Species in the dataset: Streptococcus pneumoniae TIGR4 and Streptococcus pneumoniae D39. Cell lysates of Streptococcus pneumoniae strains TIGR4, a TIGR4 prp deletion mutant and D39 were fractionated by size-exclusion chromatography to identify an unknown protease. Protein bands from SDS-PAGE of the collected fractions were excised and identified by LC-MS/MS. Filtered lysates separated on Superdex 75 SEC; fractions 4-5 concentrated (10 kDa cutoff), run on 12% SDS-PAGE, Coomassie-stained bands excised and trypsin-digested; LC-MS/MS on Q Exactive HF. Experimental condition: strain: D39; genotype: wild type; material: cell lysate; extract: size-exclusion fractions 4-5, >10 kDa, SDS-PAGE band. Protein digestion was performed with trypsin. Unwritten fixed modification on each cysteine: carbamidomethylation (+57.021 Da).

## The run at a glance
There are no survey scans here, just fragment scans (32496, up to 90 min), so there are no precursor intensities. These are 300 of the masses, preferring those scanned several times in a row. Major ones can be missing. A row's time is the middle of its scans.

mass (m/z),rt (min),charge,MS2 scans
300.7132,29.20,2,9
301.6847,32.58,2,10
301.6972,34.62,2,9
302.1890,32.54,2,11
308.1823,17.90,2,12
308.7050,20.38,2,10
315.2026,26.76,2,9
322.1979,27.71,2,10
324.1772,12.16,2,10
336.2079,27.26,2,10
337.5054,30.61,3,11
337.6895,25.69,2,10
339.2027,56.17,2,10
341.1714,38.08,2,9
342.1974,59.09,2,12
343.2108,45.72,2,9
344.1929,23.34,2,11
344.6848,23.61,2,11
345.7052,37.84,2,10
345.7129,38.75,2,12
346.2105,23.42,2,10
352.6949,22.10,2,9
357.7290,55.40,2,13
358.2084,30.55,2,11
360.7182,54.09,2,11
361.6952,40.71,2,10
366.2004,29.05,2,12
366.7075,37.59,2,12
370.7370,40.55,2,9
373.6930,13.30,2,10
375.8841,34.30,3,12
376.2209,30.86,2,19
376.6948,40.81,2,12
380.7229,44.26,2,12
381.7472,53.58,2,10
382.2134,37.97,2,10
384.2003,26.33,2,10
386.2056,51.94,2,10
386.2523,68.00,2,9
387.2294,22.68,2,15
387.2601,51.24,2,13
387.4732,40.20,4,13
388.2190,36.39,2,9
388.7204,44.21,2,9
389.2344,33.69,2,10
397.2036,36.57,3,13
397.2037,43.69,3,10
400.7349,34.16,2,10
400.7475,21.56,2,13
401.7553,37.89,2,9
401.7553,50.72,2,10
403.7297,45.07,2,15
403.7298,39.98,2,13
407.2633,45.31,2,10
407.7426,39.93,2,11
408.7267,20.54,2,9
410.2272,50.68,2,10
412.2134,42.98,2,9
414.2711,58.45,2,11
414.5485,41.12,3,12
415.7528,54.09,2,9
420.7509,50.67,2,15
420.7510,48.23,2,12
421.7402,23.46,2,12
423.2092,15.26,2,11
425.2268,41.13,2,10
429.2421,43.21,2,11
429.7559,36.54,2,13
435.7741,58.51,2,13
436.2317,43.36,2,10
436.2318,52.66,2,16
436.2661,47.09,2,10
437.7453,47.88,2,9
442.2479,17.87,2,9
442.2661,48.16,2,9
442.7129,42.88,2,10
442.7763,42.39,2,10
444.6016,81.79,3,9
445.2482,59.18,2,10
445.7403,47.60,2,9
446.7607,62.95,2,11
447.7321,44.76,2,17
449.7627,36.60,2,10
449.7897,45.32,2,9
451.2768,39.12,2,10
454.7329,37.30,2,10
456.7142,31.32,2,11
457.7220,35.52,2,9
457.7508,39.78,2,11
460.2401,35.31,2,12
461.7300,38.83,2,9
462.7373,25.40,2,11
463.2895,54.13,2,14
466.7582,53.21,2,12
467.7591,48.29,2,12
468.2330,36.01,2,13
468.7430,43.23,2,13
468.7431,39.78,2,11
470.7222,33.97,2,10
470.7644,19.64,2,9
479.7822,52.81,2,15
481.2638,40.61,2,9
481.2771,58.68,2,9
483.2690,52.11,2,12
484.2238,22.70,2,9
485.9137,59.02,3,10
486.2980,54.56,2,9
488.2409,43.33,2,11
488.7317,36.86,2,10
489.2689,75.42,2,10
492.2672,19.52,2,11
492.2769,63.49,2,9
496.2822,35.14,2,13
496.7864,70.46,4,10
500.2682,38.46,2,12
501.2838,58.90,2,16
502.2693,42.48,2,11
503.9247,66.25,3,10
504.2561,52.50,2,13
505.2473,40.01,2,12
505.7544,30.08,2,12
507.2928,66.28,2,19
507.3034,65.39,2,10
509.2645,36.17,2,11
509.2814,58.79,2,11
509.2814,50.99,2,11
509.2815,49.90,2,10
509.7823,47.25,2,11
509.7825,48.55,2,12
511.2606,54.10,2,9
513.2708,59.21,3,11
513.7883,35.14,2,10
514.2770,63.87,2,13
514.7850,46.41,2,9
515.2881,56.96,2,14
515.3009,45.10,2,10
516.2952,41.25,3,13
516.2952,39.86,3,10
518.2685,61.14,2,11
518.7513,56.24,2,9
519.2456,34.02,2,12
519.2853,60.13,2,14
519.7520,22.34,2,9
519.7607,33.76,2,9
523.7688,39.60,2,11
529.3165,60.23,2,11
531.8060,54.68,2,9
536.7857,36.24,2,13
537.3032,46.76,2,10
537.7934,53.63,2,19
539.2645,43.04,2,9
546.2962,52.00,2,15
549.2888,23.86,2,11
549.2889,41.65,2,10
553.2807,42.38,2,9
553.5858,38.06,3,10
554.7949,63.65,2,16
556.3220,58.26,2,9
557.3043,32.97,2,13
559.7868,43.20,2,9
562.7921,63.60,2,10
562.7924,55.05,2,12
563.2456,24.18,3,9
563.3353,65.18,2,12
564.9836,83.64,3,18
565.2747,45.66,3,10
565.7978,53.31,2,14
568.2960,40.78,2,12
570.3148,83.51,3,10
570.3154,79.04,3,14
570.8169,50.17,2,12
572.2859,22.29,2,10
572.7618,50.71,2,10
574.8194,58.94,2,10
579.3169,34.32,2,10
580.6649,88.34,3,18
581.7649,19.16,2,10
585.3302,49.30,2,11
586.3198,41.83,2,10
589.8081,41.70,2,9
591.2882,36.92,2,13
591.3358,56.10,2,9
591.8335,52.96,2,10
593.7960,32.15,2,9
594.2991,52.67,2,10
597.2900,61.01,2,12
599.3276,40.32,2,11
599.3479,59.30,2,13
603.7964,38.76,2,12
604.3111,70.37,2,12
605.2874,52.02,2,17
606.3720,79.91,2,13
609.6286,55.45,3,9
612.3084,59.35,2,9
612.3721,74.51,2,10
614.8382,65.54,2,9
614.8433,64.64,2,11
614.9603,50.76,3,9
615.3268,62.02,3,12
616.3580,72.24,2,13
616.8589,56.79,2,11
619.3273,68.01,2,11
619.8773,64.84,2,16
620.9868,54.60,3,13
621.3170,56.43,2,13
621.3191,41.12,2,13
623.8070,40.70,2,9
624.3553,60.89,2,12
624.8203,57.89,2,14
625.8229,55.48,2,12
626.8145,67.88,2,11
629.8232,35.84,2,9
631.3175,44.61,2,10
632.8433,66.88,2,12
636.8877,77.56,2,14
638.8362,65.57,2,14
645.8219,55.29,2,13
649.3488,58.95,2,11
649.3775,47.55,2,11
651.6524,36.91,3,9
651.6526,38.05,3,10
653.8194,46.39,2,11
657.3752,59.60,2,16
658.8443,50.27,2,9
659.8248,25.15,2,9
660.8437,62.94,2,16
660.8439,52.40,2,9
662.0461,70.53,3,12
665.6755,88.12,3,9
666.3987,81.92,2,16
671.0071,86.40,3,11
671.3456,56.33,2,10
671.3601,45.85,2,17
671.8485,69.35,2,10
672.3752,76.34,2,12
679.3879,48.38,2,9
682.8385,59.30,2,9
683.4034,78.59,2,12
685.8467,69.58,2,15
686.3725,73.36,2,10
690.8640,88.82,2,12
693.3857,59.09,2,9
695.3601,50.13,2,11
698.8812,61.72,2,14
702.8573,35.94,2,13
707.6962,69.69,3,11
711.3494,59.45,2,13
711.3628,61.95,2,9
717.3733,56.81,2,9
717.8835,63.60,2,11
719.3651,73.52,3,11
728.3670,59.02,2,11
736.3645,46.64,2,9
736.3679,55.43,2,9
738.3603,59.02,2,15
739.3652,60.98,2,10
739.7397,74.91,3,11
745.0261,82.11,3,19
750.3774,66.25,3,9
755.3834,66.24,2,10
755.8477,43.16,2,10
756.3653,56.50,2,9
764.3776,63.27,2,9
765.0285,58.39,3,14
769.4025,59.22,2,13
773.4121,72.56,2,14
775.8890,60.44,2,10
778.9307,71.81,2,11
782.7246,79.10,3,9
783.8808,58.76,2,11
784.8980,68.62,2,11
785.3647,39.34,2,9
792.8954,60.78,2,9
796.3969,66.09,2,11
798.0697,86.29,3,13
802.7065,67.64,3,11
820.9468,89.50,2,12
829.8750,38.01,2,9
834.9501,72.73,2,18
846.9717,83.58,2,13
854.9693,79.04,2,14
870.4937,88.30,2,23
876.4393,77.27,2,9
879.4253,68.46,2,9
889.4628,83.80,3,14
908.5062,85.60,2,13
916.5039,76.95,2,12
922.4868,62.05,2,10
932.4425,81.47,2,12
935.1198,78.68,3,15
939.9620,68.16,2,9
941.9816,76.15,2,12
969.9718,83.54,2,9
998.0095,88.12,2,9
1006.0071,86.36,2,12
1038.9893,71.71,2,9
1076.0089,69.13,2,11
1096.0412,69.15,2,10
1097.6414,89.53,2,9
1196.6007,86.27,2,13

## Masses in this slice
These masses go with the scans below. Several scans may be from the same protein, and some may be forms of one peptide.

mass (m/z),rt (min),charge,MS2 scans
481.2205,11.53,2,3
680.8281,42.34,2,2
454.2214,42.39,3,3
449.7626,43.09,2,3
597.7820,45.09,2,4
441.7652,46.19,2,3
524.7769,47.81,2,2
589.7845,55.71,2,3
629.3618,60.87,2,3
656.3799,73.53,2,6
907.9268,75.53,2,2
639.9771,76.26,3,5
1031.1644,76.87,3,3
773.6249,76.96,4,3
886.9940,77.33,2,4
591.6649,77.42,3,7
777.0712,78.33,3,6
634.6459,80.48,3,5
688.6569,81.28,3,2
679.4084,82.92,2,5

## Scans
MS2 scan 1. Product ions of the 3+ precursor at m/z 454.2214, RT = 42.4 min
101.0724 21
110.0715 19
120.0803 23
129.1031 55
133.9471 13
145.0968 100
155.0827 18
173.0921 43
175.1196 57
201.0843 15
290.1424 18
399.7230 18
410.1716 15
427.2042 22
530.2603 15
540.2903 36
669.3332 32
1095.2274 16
Match: TAEFDKELHDR (99%)
From: Conserved domain protein (SP_1213, A0A0H2UQB9)
Peak annotations:
Imm-H 110.0715
Imm-F 120.0803
a2 145.0968
b2-H2O 155.0827
b2 173.0921
y1 175.1196
y2 290.1424
y3-NH3 410.1716
y3 427.2042
y8 2+ 530.2603
y4 540.2903
y5 669.3332

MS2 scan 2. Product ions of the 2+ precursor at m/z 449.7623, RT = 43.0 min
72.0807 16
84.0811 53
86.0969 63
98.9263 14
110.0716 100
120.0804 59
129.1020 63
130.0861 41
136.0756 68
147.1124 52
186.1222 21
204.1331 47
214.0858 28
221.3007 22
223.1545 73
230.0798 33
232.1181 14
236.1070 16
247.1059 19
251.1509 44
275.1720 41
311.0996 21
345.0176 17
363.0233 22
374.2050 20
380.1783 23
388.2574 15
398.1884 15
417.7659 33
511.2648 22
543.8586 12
Match: HIM[Oxidation]IIAGK (99%)
From: FeS assembly protein SufD (sufD, A0A0H2ZMP6)
Peak annotations:
Imm-K-NH3 84.0811
Imm-L/I 86.0969
Imm-H 110.0716
y1-H2O 129.1020
y1-NH3 130.0861
y1 147.1124
y2-H2O 186.1222
y2 204.1331
a2 223.1545
b2 251.1509
y3 275.1720
b3-H2O 380.1783
y4 388.2574
b3 398.1884
parent-CH4SO 2+ 417.7659
b4 511.2648

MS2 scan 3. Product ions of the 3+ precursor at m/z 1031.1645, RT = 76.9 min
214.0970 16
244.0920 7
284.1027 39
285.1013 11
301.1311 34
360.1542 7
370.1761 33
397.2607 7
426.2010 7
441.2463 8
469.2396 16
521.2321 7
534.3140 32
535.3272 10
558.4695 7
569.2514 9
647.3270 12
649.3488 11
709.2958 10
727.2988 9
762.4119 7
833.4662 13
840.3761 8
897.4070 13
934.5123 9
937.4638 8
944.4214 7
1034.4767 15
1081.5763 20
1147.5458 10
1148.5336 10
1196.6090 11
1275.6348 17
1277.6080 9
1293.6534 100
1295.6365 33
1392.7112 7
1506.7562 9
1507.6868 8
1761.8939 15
Match: WNLGDGTITENEPSANVPDFTALDHHLK (90%)
From: FeS assembly protein SufD (sufD, A0A0H2ZMP6)
Peak annotations:
int(EN) 244.0920
b2-NH3 284.1027
b2 301.1311
int(PDF) 360.1542
y3 397.2607
int(NVPD) 426.2010
int(PSANV) 469.2396
y4 534.3140
y11 2+ 647.3270
y5 649.3488
b7-NH3 727.2988
y6 762.4119
y7 833.4662
b8-NH3 840.3761
y8 934.5123
y17-NH3 2+ 937.4638
y9 1081.5763
y10 1196.6090
y11-H2O 1275.6348
y11 1293.6534
y12 1392.7112
y13 1506.7562
y16 1761.8939

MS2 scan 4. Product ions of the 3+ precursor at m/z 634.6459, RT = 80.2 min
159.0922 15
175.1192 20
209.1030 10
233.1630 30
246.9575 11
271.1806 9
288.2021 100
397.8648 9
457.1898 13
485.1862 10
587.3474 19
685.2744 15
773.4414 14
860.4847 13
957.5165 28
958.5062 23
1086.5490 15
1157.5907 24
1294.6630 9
Match: LFSEMHAEPSWLADLR (99%)
From: FeS assembly protein SufD (sufD, A0A0H2ZMP6)
Peak annotations:
Imm-W 159.0922
y1 175.1192
int(HA) 209.1030
a2 233.1630
y2-NH3 271.1806
y2 288.2021
y5 587.3474
y6 773.4414
y8 957.5165
y9 1086.5490
y10 1157.5907
y11 1294.6630

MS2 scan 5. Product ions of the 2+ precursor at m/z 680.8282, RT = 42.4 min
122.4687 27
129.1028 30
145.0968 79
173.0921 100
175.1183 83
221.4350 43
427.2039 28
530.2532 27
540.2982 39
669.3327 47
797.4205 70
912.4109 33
Same neutral mass as scan 1, in a different charge state and at about the same time. Recurring here: scan 1's b2, y1, y3, y4 and y5.
Match: TAEFDKELHDR (99%)
From: Conserved domain protein (SP_1213, A0A0H2UQB9)
Peak annotations:
a2 145.0968
b2 173.0921
y1 175.1183
y3 427.2039
y4 540.2982
y5 669.3327
y6 797.4205

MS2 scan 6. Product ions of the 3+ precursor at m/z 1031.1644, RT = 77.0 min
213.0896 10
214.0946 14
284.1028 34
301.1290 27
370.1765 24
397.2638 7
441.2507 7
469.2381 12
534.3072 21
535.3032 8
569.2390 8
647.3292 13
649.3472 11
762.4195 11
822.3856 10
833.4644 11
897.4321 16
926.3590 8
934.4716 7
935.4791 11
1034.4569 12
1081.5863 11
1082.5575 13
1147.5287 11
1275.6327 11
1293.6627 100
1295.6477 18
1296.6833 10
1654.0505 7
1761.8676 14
Same precursor as scan 3 and at about the same time. Shared peaks include scan 3's y4, y5, y6, y7, y9, y11, y11 2+ and y16.
Match: WNLGDGTITENEPSANVPDFTALDHHLK (90%)
From: FeS assembly protein SufD (sufD, A0A0H2ZMP6)
Peak annotations:
b2-NH3 284.1028
b2 301.1290
int(PSANV) 469.2381
y4 534.3072
b5-NH3 569.2390
y11 2+ 647.3292
y5 649.3472
y6 762.4195
y7 833.4644
y9 1081.5863
y11-H2O 1275.6327
y11 1293.6627
y16 1761.8676

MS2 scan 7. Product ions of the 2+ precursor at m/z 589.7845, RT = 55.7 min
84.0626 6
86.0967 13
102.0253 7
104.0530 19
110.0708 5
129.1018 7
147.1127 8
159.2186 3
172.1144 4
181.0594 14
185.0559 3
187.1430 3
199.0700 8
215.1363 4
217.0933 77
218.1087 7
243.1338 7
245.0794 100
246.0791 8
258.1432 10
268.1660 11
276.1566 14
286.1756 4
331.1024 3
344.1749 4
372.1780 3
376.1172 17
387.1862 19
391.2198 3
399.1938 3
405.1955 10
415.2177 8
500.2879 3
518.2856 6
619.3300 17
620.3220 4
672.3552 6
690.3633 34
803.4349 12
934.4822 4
Match: DEMIATIEEK (99%)
From: FeS assembly protein SufD (sufD, A0A0H2ZMP6)
Peak annotations:
Imm-L/I 86.0967
Imm-M 104.0530
y1-H2O 129.1018
y1 147.1127
int(IE) 243.1338
b2 245.0794
y2-H2O 258.1432
int(IAT-H2O) 268.1660
y2 276.1566
int(IAT) 286.1756
int(IEE) 372.1780
b3 376.1172
y3-H2O 387.1862
y3 405.1955
int(ATIE) 415.2177
y4 518.2856
y5 619.3300
y6-H2O 672.3552
y6 690.3633
y7 803.4349
y8 934.4822

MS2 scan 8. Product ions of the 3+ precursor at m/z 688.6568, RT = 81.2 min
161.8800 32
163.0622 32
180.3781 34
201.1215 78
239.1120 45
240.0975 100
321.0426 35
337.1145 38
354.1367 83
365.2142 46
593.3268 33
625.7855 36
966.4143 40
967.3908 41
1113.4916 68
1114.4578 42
Match: EQNIDITHFEEDLDAFK (90%)
From: Conserved domain protein (SP_1213, A0A0H2UQB9)
Peak annotations:
int(TH) 239.1120
b2-H2O 240.0975
b3-H2O 354.1367
y3 365.2142
y5 593.3268
y10 2+ 625.7855
y9 1113.4916

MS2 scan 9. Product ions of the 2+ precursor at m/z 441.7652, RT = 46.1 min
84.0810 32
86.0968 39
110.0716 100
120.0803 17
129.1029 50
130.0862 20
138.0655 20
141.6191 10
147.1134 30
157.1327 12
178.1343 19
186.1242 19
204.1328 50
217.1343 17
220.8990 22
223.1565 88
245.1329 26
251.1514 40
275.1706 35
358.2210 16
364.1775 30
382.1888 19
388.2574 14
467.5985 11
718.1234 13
Relative to scan 2, the neutral mass is about 15.99 Da lighter. The peaks in common include scan 2's b2, y1, y2, y3 and y4. Shifted by that mass: scan 2's b3 to 382.1888.
Match: HIMIIAGK (99%)
From: FeS assembly protein SufD (sufD, A0A0H2ZMP6)
Peak annotations:
Imm-K-NH3 84.0810
Imm-L/I 86.0968
Imm-H 110.0716
y1-H2O 129.1029
y1-NH3 130.0862
y1 147.1134
y2-H2O 186.1242
y2 204.1328
a2 223.1565
int(IM) 245.1329
b2 251.1514
y3 275.1706
b3-H2O 364.1775
b3 382.1888
y4 388.2574

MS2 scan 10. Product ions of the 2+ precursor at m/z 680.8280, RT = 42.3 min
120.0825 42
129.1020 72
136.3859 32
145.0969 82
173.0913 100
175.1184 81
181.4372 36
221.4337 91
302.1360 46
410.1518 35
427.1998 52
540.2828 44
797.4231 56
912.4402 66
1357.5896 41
The same precursor as scan 5 and at about the same time. Shared peaks include scan 5's b2, y1, y3 and y6.
Match: TAEFDKELHDR (99%)
From: Conserved domain protein (SP_1213, A0A0H2UQB9)
Peak annotations:
Imm-F 120.0825
a2 145.0969
b2 173.0913
y1 175.1184
b3 302.1360
y3 427.1998
y4 540.2828
y6 797.4231
y7 912.4402

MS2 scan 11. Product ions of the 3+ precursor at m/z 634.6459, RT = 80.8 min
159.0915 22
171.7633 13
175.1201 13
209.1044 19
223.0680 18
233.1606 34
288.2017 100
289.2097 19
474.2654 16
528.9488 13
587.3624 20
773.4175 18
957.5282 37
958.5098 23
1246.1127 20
Same precursor as scan 4. Shared peaks include that scan's y1, y2 and y8.
Match: LFSEMHAEPSWLADLR (90%)
From: FeS assembly protein SufD (sufD, A0A0H2ZMP6)
Peak annotations:
Imm-W 159.0915
y1 175.1201
int(HA) 209.1044
a2 233.1606
y2 288.2017
y4 474.2654
y5 587.3624
y6 773.4175
y8 957.5282

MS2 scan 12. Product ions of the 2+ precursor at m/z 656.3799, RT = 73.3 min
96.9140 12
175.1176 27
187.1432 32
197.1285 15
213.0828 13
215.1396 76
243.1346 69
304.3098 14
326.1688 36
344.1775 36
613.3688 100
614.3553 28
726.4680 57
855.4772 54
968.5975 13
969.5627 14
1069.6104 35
Match: IETLELPVIER (99%)
From: FeS assembly protein SufD (sufD, A0A0H2ZMP6)
Peak annotations:
y1 175.1176
int(PV) 197.1285
a2 215.1396
b2 243.1346
b3-H2O 326.1688
b3 344.1775
y5 613.3688
y7 855.4772
y9 1069.6104

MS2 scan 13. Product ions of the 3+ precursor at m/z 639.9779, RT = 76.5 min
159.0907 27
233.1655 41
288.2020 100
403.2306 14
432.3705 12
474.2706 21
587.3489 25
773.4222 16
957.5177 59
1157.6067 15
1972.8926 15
Relative to scan 4, this peptide measures about 16.00 Da heavier. Recurring here: that scan's y2, y5, y8 and y10.
Match: LFSEM[Oxidation]HAEPSWLADLR (90%)
From: FeS assembly protein SufD (sufD, A0A0H2ZMP6)
Peak annotations:
Imm-W 159.0907
a2 233.1655
y2 288.2020
y3 403.2306
y4 474.2706
y5 587.3489
y6 773.4222
y8 957.5177
y10 1157.6067

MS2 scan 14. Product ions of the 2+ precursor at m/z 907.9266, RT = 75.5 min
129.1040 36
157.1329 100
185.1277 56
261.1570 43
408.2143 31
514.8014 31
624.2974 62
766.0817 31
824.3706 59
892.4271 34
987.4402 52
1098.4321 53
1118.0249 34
Match: AIGESLEQYAESEFNK (90%)
From: Conserved domain protein (SP_1213, A0A0H2UQB9)
Peak annotations:
a2 157.1329
b2 185.1277
y2 261.1570
y5 624.2974
y7 824.3706
y8 987.4402

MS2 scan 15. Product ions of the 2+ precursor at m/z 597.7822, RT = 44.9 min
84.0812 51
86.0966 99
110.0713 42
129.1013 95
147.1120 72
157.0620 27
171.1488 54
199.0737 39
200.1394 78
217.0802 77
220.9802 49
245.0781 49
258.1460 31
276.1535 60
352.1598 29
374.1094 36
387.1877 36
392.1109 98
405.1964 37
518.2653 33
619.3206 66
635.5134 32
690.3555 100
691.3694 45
Compared with scan 7, this peptide measures about 16.00 Da heavier. Recurring here: that scan's b2, y1, y2, y3, y5 and y6. Moved by the same mass: that scan's b3 to 392.1109.
Match: DEM[Oxidation]IATIEEK (99%)
From: FeS assembly protein SufD (sufD, A0A0H2ZMP6)
Peak annotations:
Imm-K-NH3 84.0812
Imm-L/I 86.0966
y1-H2O 129.1013
y1 147.1120
a2 217.0802
b2 245.0781
y2-H2O 258.1460
y2 276.1535
y3-H2O 387.1877
b3 392.1109
y3 405.1964
y5 619.3206
y6 690.3555

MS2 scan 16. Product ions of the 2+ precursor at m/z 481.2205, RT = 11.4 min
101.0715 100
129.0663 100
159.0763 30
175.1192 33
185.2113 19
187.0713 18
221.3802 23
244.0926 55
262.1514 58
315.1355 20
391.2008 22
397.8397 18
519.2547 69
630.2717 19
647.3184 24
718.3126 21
Match: GADAQQESR (99%)
From: FeS assembly protein SufD (sufD, A0A0H2ZMP6)
Peak annotations:
a2 101.0715
b2 129.0663
int(AD-CO) 159.0763
y1 175.1192
int(AD) 187.0713
b3 244.0926
y2 262.1514
b4 315.1355
y3 391.2008
y4 519.2547
y5-NH3 630.2717
y5 647.3184

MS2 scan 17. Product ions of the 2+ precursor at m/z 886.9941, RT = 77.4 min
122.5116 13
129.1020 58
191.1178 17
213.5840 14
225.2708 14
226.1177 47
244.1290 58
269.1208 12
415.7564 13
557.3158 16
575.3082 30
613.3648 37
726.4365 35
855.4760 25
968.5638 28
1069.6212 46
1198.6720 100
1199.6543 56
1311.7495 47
Match: AFDKIETLELPVIER (90%)
From: FeS assembly protein SufD (sufD, A0A0H2ZMP6)
Peak annotations:
a2 191.1178
int(DK) 244.1290
b5-H2O 557.3158
b5 575.3082
y5 613.3648
y6 726.4365
y8 968.5638
y9 1069.6212
y10 1198.6720
y11 1311.7495

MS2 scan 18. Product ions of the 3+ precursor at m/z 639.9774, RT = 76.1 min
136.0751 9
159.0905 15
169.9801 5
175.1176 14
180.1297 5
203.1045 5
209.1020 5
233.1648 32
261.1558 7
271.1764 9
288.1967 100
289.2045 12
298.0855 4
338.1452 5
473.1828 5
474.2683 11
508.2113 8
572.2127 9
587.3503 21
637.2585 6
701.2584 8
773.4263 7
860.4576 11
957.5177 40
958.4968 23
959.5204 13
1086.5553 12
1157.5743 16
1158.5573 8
Same precursor as scan 13 and at about the same time. The peaks in common include that scan's y2, y4, y5, y6 and y8.
Match: LFSEM[Oxidation]HAEPSWLADLR (99%)
From: FeS assembly protein SufD (sufD, A0A0H2ZMP6)
Peak annotations:
Imm-W 159.0905
y1 175.1176
int(HA) 209.1020
a2 233.1648
b2 261.1558
y2-NH3 271.1764
y2 288.1967
int(HAE) 338.1452
y4 474.2683
y5 587.3503
y6 773.4263
y7 860.4576
y8 957.5177
y9 1086.5553
y10 1157.5743

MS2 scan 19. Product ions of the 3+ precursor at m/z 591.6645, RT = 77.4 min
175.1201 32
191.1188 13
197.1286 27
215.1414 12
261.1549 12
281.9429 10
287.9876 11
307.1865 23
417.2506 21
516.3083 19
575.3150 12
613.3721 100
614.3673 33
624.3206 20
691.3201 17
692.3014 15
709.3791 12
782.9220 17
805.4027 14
Compared with scan 12, this peptide measures about 461.23 Da heavier. Recurring here: that scan's y1 and y5. Shifted by that mass: scan 12's b3 to 805.4027 (b7 here).
Match: AFDKIETLELPVIER (90%)
From: FeS assembly protein SufD (sufD, A0A0H2ZMP6)
Peak annotations:
y1 175.1201
a2 191.1188
int(PV) 197.1286
y5 2+ 307.1865
y3 417.2506
y4 516.3083
b5 575.3150
y5 613.3721
b7 805.4027

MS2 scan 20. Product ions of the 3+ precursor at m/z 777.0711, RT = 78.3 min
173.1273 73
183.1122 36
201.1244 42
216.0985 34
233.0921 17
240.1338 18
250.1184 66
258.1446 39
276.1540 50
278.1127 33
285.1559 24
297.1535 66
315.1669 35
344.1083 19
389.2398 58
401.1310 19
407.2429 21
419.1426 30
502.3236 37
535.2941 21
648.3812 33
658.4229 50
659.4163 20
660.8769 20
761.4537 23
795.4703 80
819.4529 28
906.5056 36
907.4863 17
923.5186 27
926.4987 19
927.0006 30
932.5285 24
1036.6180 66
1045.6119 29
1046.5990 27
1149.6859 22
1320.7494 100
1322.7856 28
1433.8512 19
Match: VTNYGCNSIGNILQHGVILEK (99%)
From: FeS assembly protein SufD (sufD, A0A0H2ZMP6)
Peak annotations:
a2 173.1273
b2-H2O 183.1122
b2 201.1244
int(TN) 216.0985
int(NY-CO) 250.1184
y2-H2O 258.1446
y2 276.1540
int(NY) 278.1127
int(IGN) 285.1559
b3-H2O 297.1535
b3 315.1669
y3 389.2398
int(HGVI) 407.2429
y4 502.3236
y6 658.4229
y12 2+ 660.8769
y7 795.4703
y8-NH3 906.5056
y8 923.5186
y17 2+ 926.4987
y17 2+ isotope 927.0006
y9 1036.6180
y10 1149.6859
y12 1320.7494
y13 1433.8512

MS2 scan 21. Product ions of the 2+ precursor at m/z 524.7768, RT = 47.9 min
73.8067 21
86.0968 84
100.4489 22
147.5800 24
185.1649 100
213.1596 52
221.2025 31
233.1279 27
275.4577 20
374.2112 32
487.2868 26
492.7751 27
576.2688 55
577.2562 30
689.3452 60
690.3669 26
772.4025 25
Match: VLM[Oxidation]LSDQAR (99%)
From: FeS assembly protein SufD (sufD, A0A0H2ZMP6)
Peak annotations:
Imm-L/I 86.0968
a2 185.1649
b2 213.1596
y3 374.2112
parent-CH4SO 2+ 492.7751
y5 576.2688
y6 689.3452

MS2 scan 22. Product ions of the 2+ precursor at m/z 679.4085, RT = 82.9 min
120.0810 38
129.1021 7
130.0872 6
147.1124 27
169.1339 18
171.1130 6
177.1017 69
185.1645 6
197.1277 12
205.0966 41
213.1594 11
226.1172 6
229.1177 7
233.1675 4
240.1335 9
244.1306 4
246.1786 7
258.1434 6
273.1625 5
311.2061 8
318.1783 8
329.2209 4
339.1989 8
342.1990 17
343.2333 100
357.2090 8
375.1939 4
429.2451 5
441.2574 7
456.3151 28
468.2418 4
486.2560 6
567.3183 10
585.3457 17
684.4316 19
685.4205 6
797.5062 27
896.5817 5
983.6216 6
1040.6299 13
Match: GFLGSVIVEIPVK (99%)
From: FeS assembly protein SufD (sufD, A0A0H2ZMP6)
Peak annotations:
Imm-F 120.0810
y1-H2O 129.1021
y1-NH3 130.0872
y1 147.1124
int(PV-CO) 169.1339
int(LG) 171.1130
a2 177.1017
int(VI-CO) 185.1645
int(PV) 197.1277
b2 205.0966
int(VI) 213.1594
int(GSV-H2O) 226.1172
int(VE) 229.1177
int(LGS-H2O) 240.1335
int(GSV) 244.1306
y2 246.1786
int(LGS) 258.1434
b3 318.1783
int(IVE) 342.1990
y3 343.2333
y4 456.3151
y6 684.4316
y7 797.5062
y8 896.5817
y9 983.6216
y10 1040.6299

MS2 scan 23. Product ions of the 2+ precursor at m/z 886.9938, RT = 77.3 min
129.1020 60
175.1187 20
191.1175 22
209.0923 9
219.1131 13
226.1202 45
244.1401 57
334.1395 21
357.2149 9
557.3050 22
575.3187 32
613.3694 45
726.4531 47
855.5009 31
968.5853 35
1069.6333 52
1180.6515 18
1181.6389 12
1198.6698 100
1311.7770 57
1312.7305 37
Same precursor as scan 17 and at about the same time. Shared peaks include scan 17's b5, y5, y6, y8, y9, y10 and y11.
Match: AFDKIETLELPVIER (99%)
From: FeS assembly protein SufD (sufD, A0A0H2ZMP6)
Peak annotations:
y1 175.1187
a2 191.1175
b2 219.1131
b3 334.1395
int(DKI) 357.2149
b5-H2O 557.3050
b5 575.3187
y5 613.3694
y6 726.4531
y7 855.5009
y8 968.5853
y9 1069.6333
y10-H2O 1180.6515
y10-NH3 1181.6389
y10 1198.6698
y11 1311.7770

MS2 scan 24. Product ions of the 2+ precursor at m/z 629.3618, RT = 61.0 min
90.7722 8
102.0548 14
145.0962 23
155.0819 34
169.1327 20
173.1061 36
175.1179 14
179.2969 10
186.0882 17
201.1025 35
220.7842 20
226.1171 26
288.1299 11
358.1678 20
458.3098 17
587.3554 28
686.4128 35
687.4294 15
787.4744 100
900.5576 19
Match: ATANITVEVIAR (99%)
From: FeS assembly protein SufD (sufD, A0A0H2ZMP6)
Peak annotations:
Imm-E 102.0548
a2 145.0962
b2-H2O 155.0819
y1 175.1179
int(AN) 186.0882
b3-H2O 226.1171
b4 358.1678
y4 458.3098
y5 587.3554
y6 686.4128
y7 787.4744
y8 900.5576

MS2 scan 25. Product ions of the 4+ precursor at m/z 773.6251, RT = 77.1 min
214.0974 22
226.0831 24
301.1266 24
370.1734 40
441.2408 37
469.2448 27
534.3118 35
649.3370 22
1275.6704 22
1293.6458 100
Same neutral mass as scan 6, at another charge and at about the same time. Recurring here: scan 6's b2, y4, y5 and y11.
Match: WNLGDGTITENEPSANVPDFTALDHHLK (60%)
From: FeS assembly protein SufD (sufD, A0A0H2ZMP6), if the peptide is right
Peak annotations:
b2 301.1266
int(PSAN) 370.1734
y4 534.3118
y5 649.3370
y11-H2O 1275.6704
y11 1293.6458

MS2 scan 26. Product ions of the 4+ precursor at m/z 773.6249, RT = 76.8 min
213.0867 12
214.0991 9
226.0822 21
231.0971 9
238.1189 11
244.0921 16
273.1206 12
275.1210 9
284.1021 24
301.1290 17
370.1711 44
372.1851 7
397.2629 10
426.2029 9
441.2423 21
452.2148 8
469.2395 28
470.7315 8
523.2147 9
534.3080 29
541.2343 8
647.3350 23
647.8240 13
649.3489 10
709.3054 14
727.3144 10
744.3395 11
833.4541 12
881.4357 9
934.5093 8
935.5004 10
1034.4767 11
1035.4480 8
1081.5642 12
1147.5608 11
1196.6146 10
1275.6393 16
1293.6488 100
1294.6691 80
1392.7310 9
The same neutral mass as scan 6, at another charge and at about the same time. Recurring here: scan 6's b2, y4, y5, y7, y9, y11 and y11 2+.
Match: WNLGDGTITENEPSANVPDFTALDHHLK (90%)
From: FeS assembly protein SufD (sufD, A0A0H2ZMP6)
Peak annotations:
int(PD) 213.0867
int(EN-H2O) 226.0822
int(TE) 231.0971
int(EN) 244.0921
int(SAN) 273.1206
b2-NH3 284.1021
b2 301.1290
int(PSAN) 370.1711
int(SANV) 372.1851
y3 397.2629
int(PSANV) 469.2395
y4 534.3080
y11 2+ 647.3350
y5 649.3489
b7-NH3 727.3144
b7 744.3395
y7 833.4541
y16 2+ 881.4357
y8 934.5093
y9 1081.5642
y10 1196.6146
y11-H2O 1275.6393
y11 1293.6488
y12 1392.7310

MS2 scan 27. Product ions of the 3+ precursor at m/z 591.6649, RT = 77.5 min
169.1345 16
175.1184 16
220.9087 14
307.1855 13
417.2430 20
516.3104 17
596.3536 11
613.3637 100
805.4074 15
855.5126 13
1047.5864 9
Same precursor as scan 19 and at about the same time. Recurring here: that scan's b7, y1, y3, y4, y5 and y5 2+.
Match: AFDKIETLELPVIER (90%)
From: FeS assembly protein SufD (sufD, A0A0H2ZMP6)
Peak annotations:
y1 175.1184
y5 2+ 307.1855
y3 417.2430
y4 516.3104
y5 613.3637
b7 805.4074

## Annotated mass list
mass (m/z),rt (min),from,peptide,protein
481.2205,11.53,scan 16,GADAQQESR,sufD
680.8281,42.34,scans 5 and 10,TAEFDKELHDR,Conserved domain protein (A0A0H2UQB9)
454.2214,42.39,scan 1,TAEFDKELHDR,Conserved domain protein (A0A0H2UQB9)
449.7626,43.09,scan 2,HIM[Oxidation]IIAGK,sufD
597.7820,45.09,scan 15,DEM[Oxidation]IATIEEK,sufD
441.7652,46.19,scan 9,HIMIIAGK,sufD
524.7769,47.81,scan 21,VLM[Oxidation]LSDQAR,sufD
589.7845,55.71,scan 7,DEMIATIEEK,sufD
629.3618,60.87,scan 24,ATANITVEVIAR,sufD
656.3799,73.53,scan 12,IETLELPVIER,sufD
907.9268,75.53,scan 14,AIGESLEQYAESEFNK,Conserved domain protein (A0A0H2UQB9)
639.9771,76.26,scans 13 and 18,LFSEM[Oxidation]HAEPSWLADLR,sufD
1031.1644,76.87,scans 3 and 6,WNLGDGTITENEPSANVPDFTALDHHLK,sufD
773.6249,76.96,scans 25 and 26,WNLGDGTITENEPSANVPDFTALDHHLK,sufD
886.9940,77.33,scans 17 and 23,AFDKIETLELPVIER,sufD
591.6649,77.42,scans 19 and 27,AFDKIETLELPVIER,sufD
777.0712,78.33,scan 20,VTNYGCNSIGNILQHGVILEK,sufD
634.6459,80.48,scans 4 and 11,LFSEMHAEPSWLADLR,sufD
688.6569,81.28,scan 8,EQNIDITHFEEDLDAFK,Conserved domain protein (A0A0H2UQB9)
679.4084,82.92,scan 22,GFLGSVIVEIPVK,sufD

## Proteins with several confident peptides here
- Scans 1, 5, 8, 10 and 14: 3 peptides of Conserved domain protein (SP_1213, A0A0H2UQB9). These scans cover residues 29-39, 181-196 and 334-350 of its 424 residues.
- Scans 2, 3, 4, 6, 7, 9, 11, 12, 13, 15, 16, 17, 18, 19, 20, 21, 22, 23, 24, 26 and 27: 11 peptides of FeS assembly protein SufD (sufD, A0A0H2ZMP6). These scans cover residues 8-23, 26-40, 46-73, 169-176, 196-207, 287-307, 324-341, 391-403 and 407-416 of its 420 residues. Scan 25 may belong here too.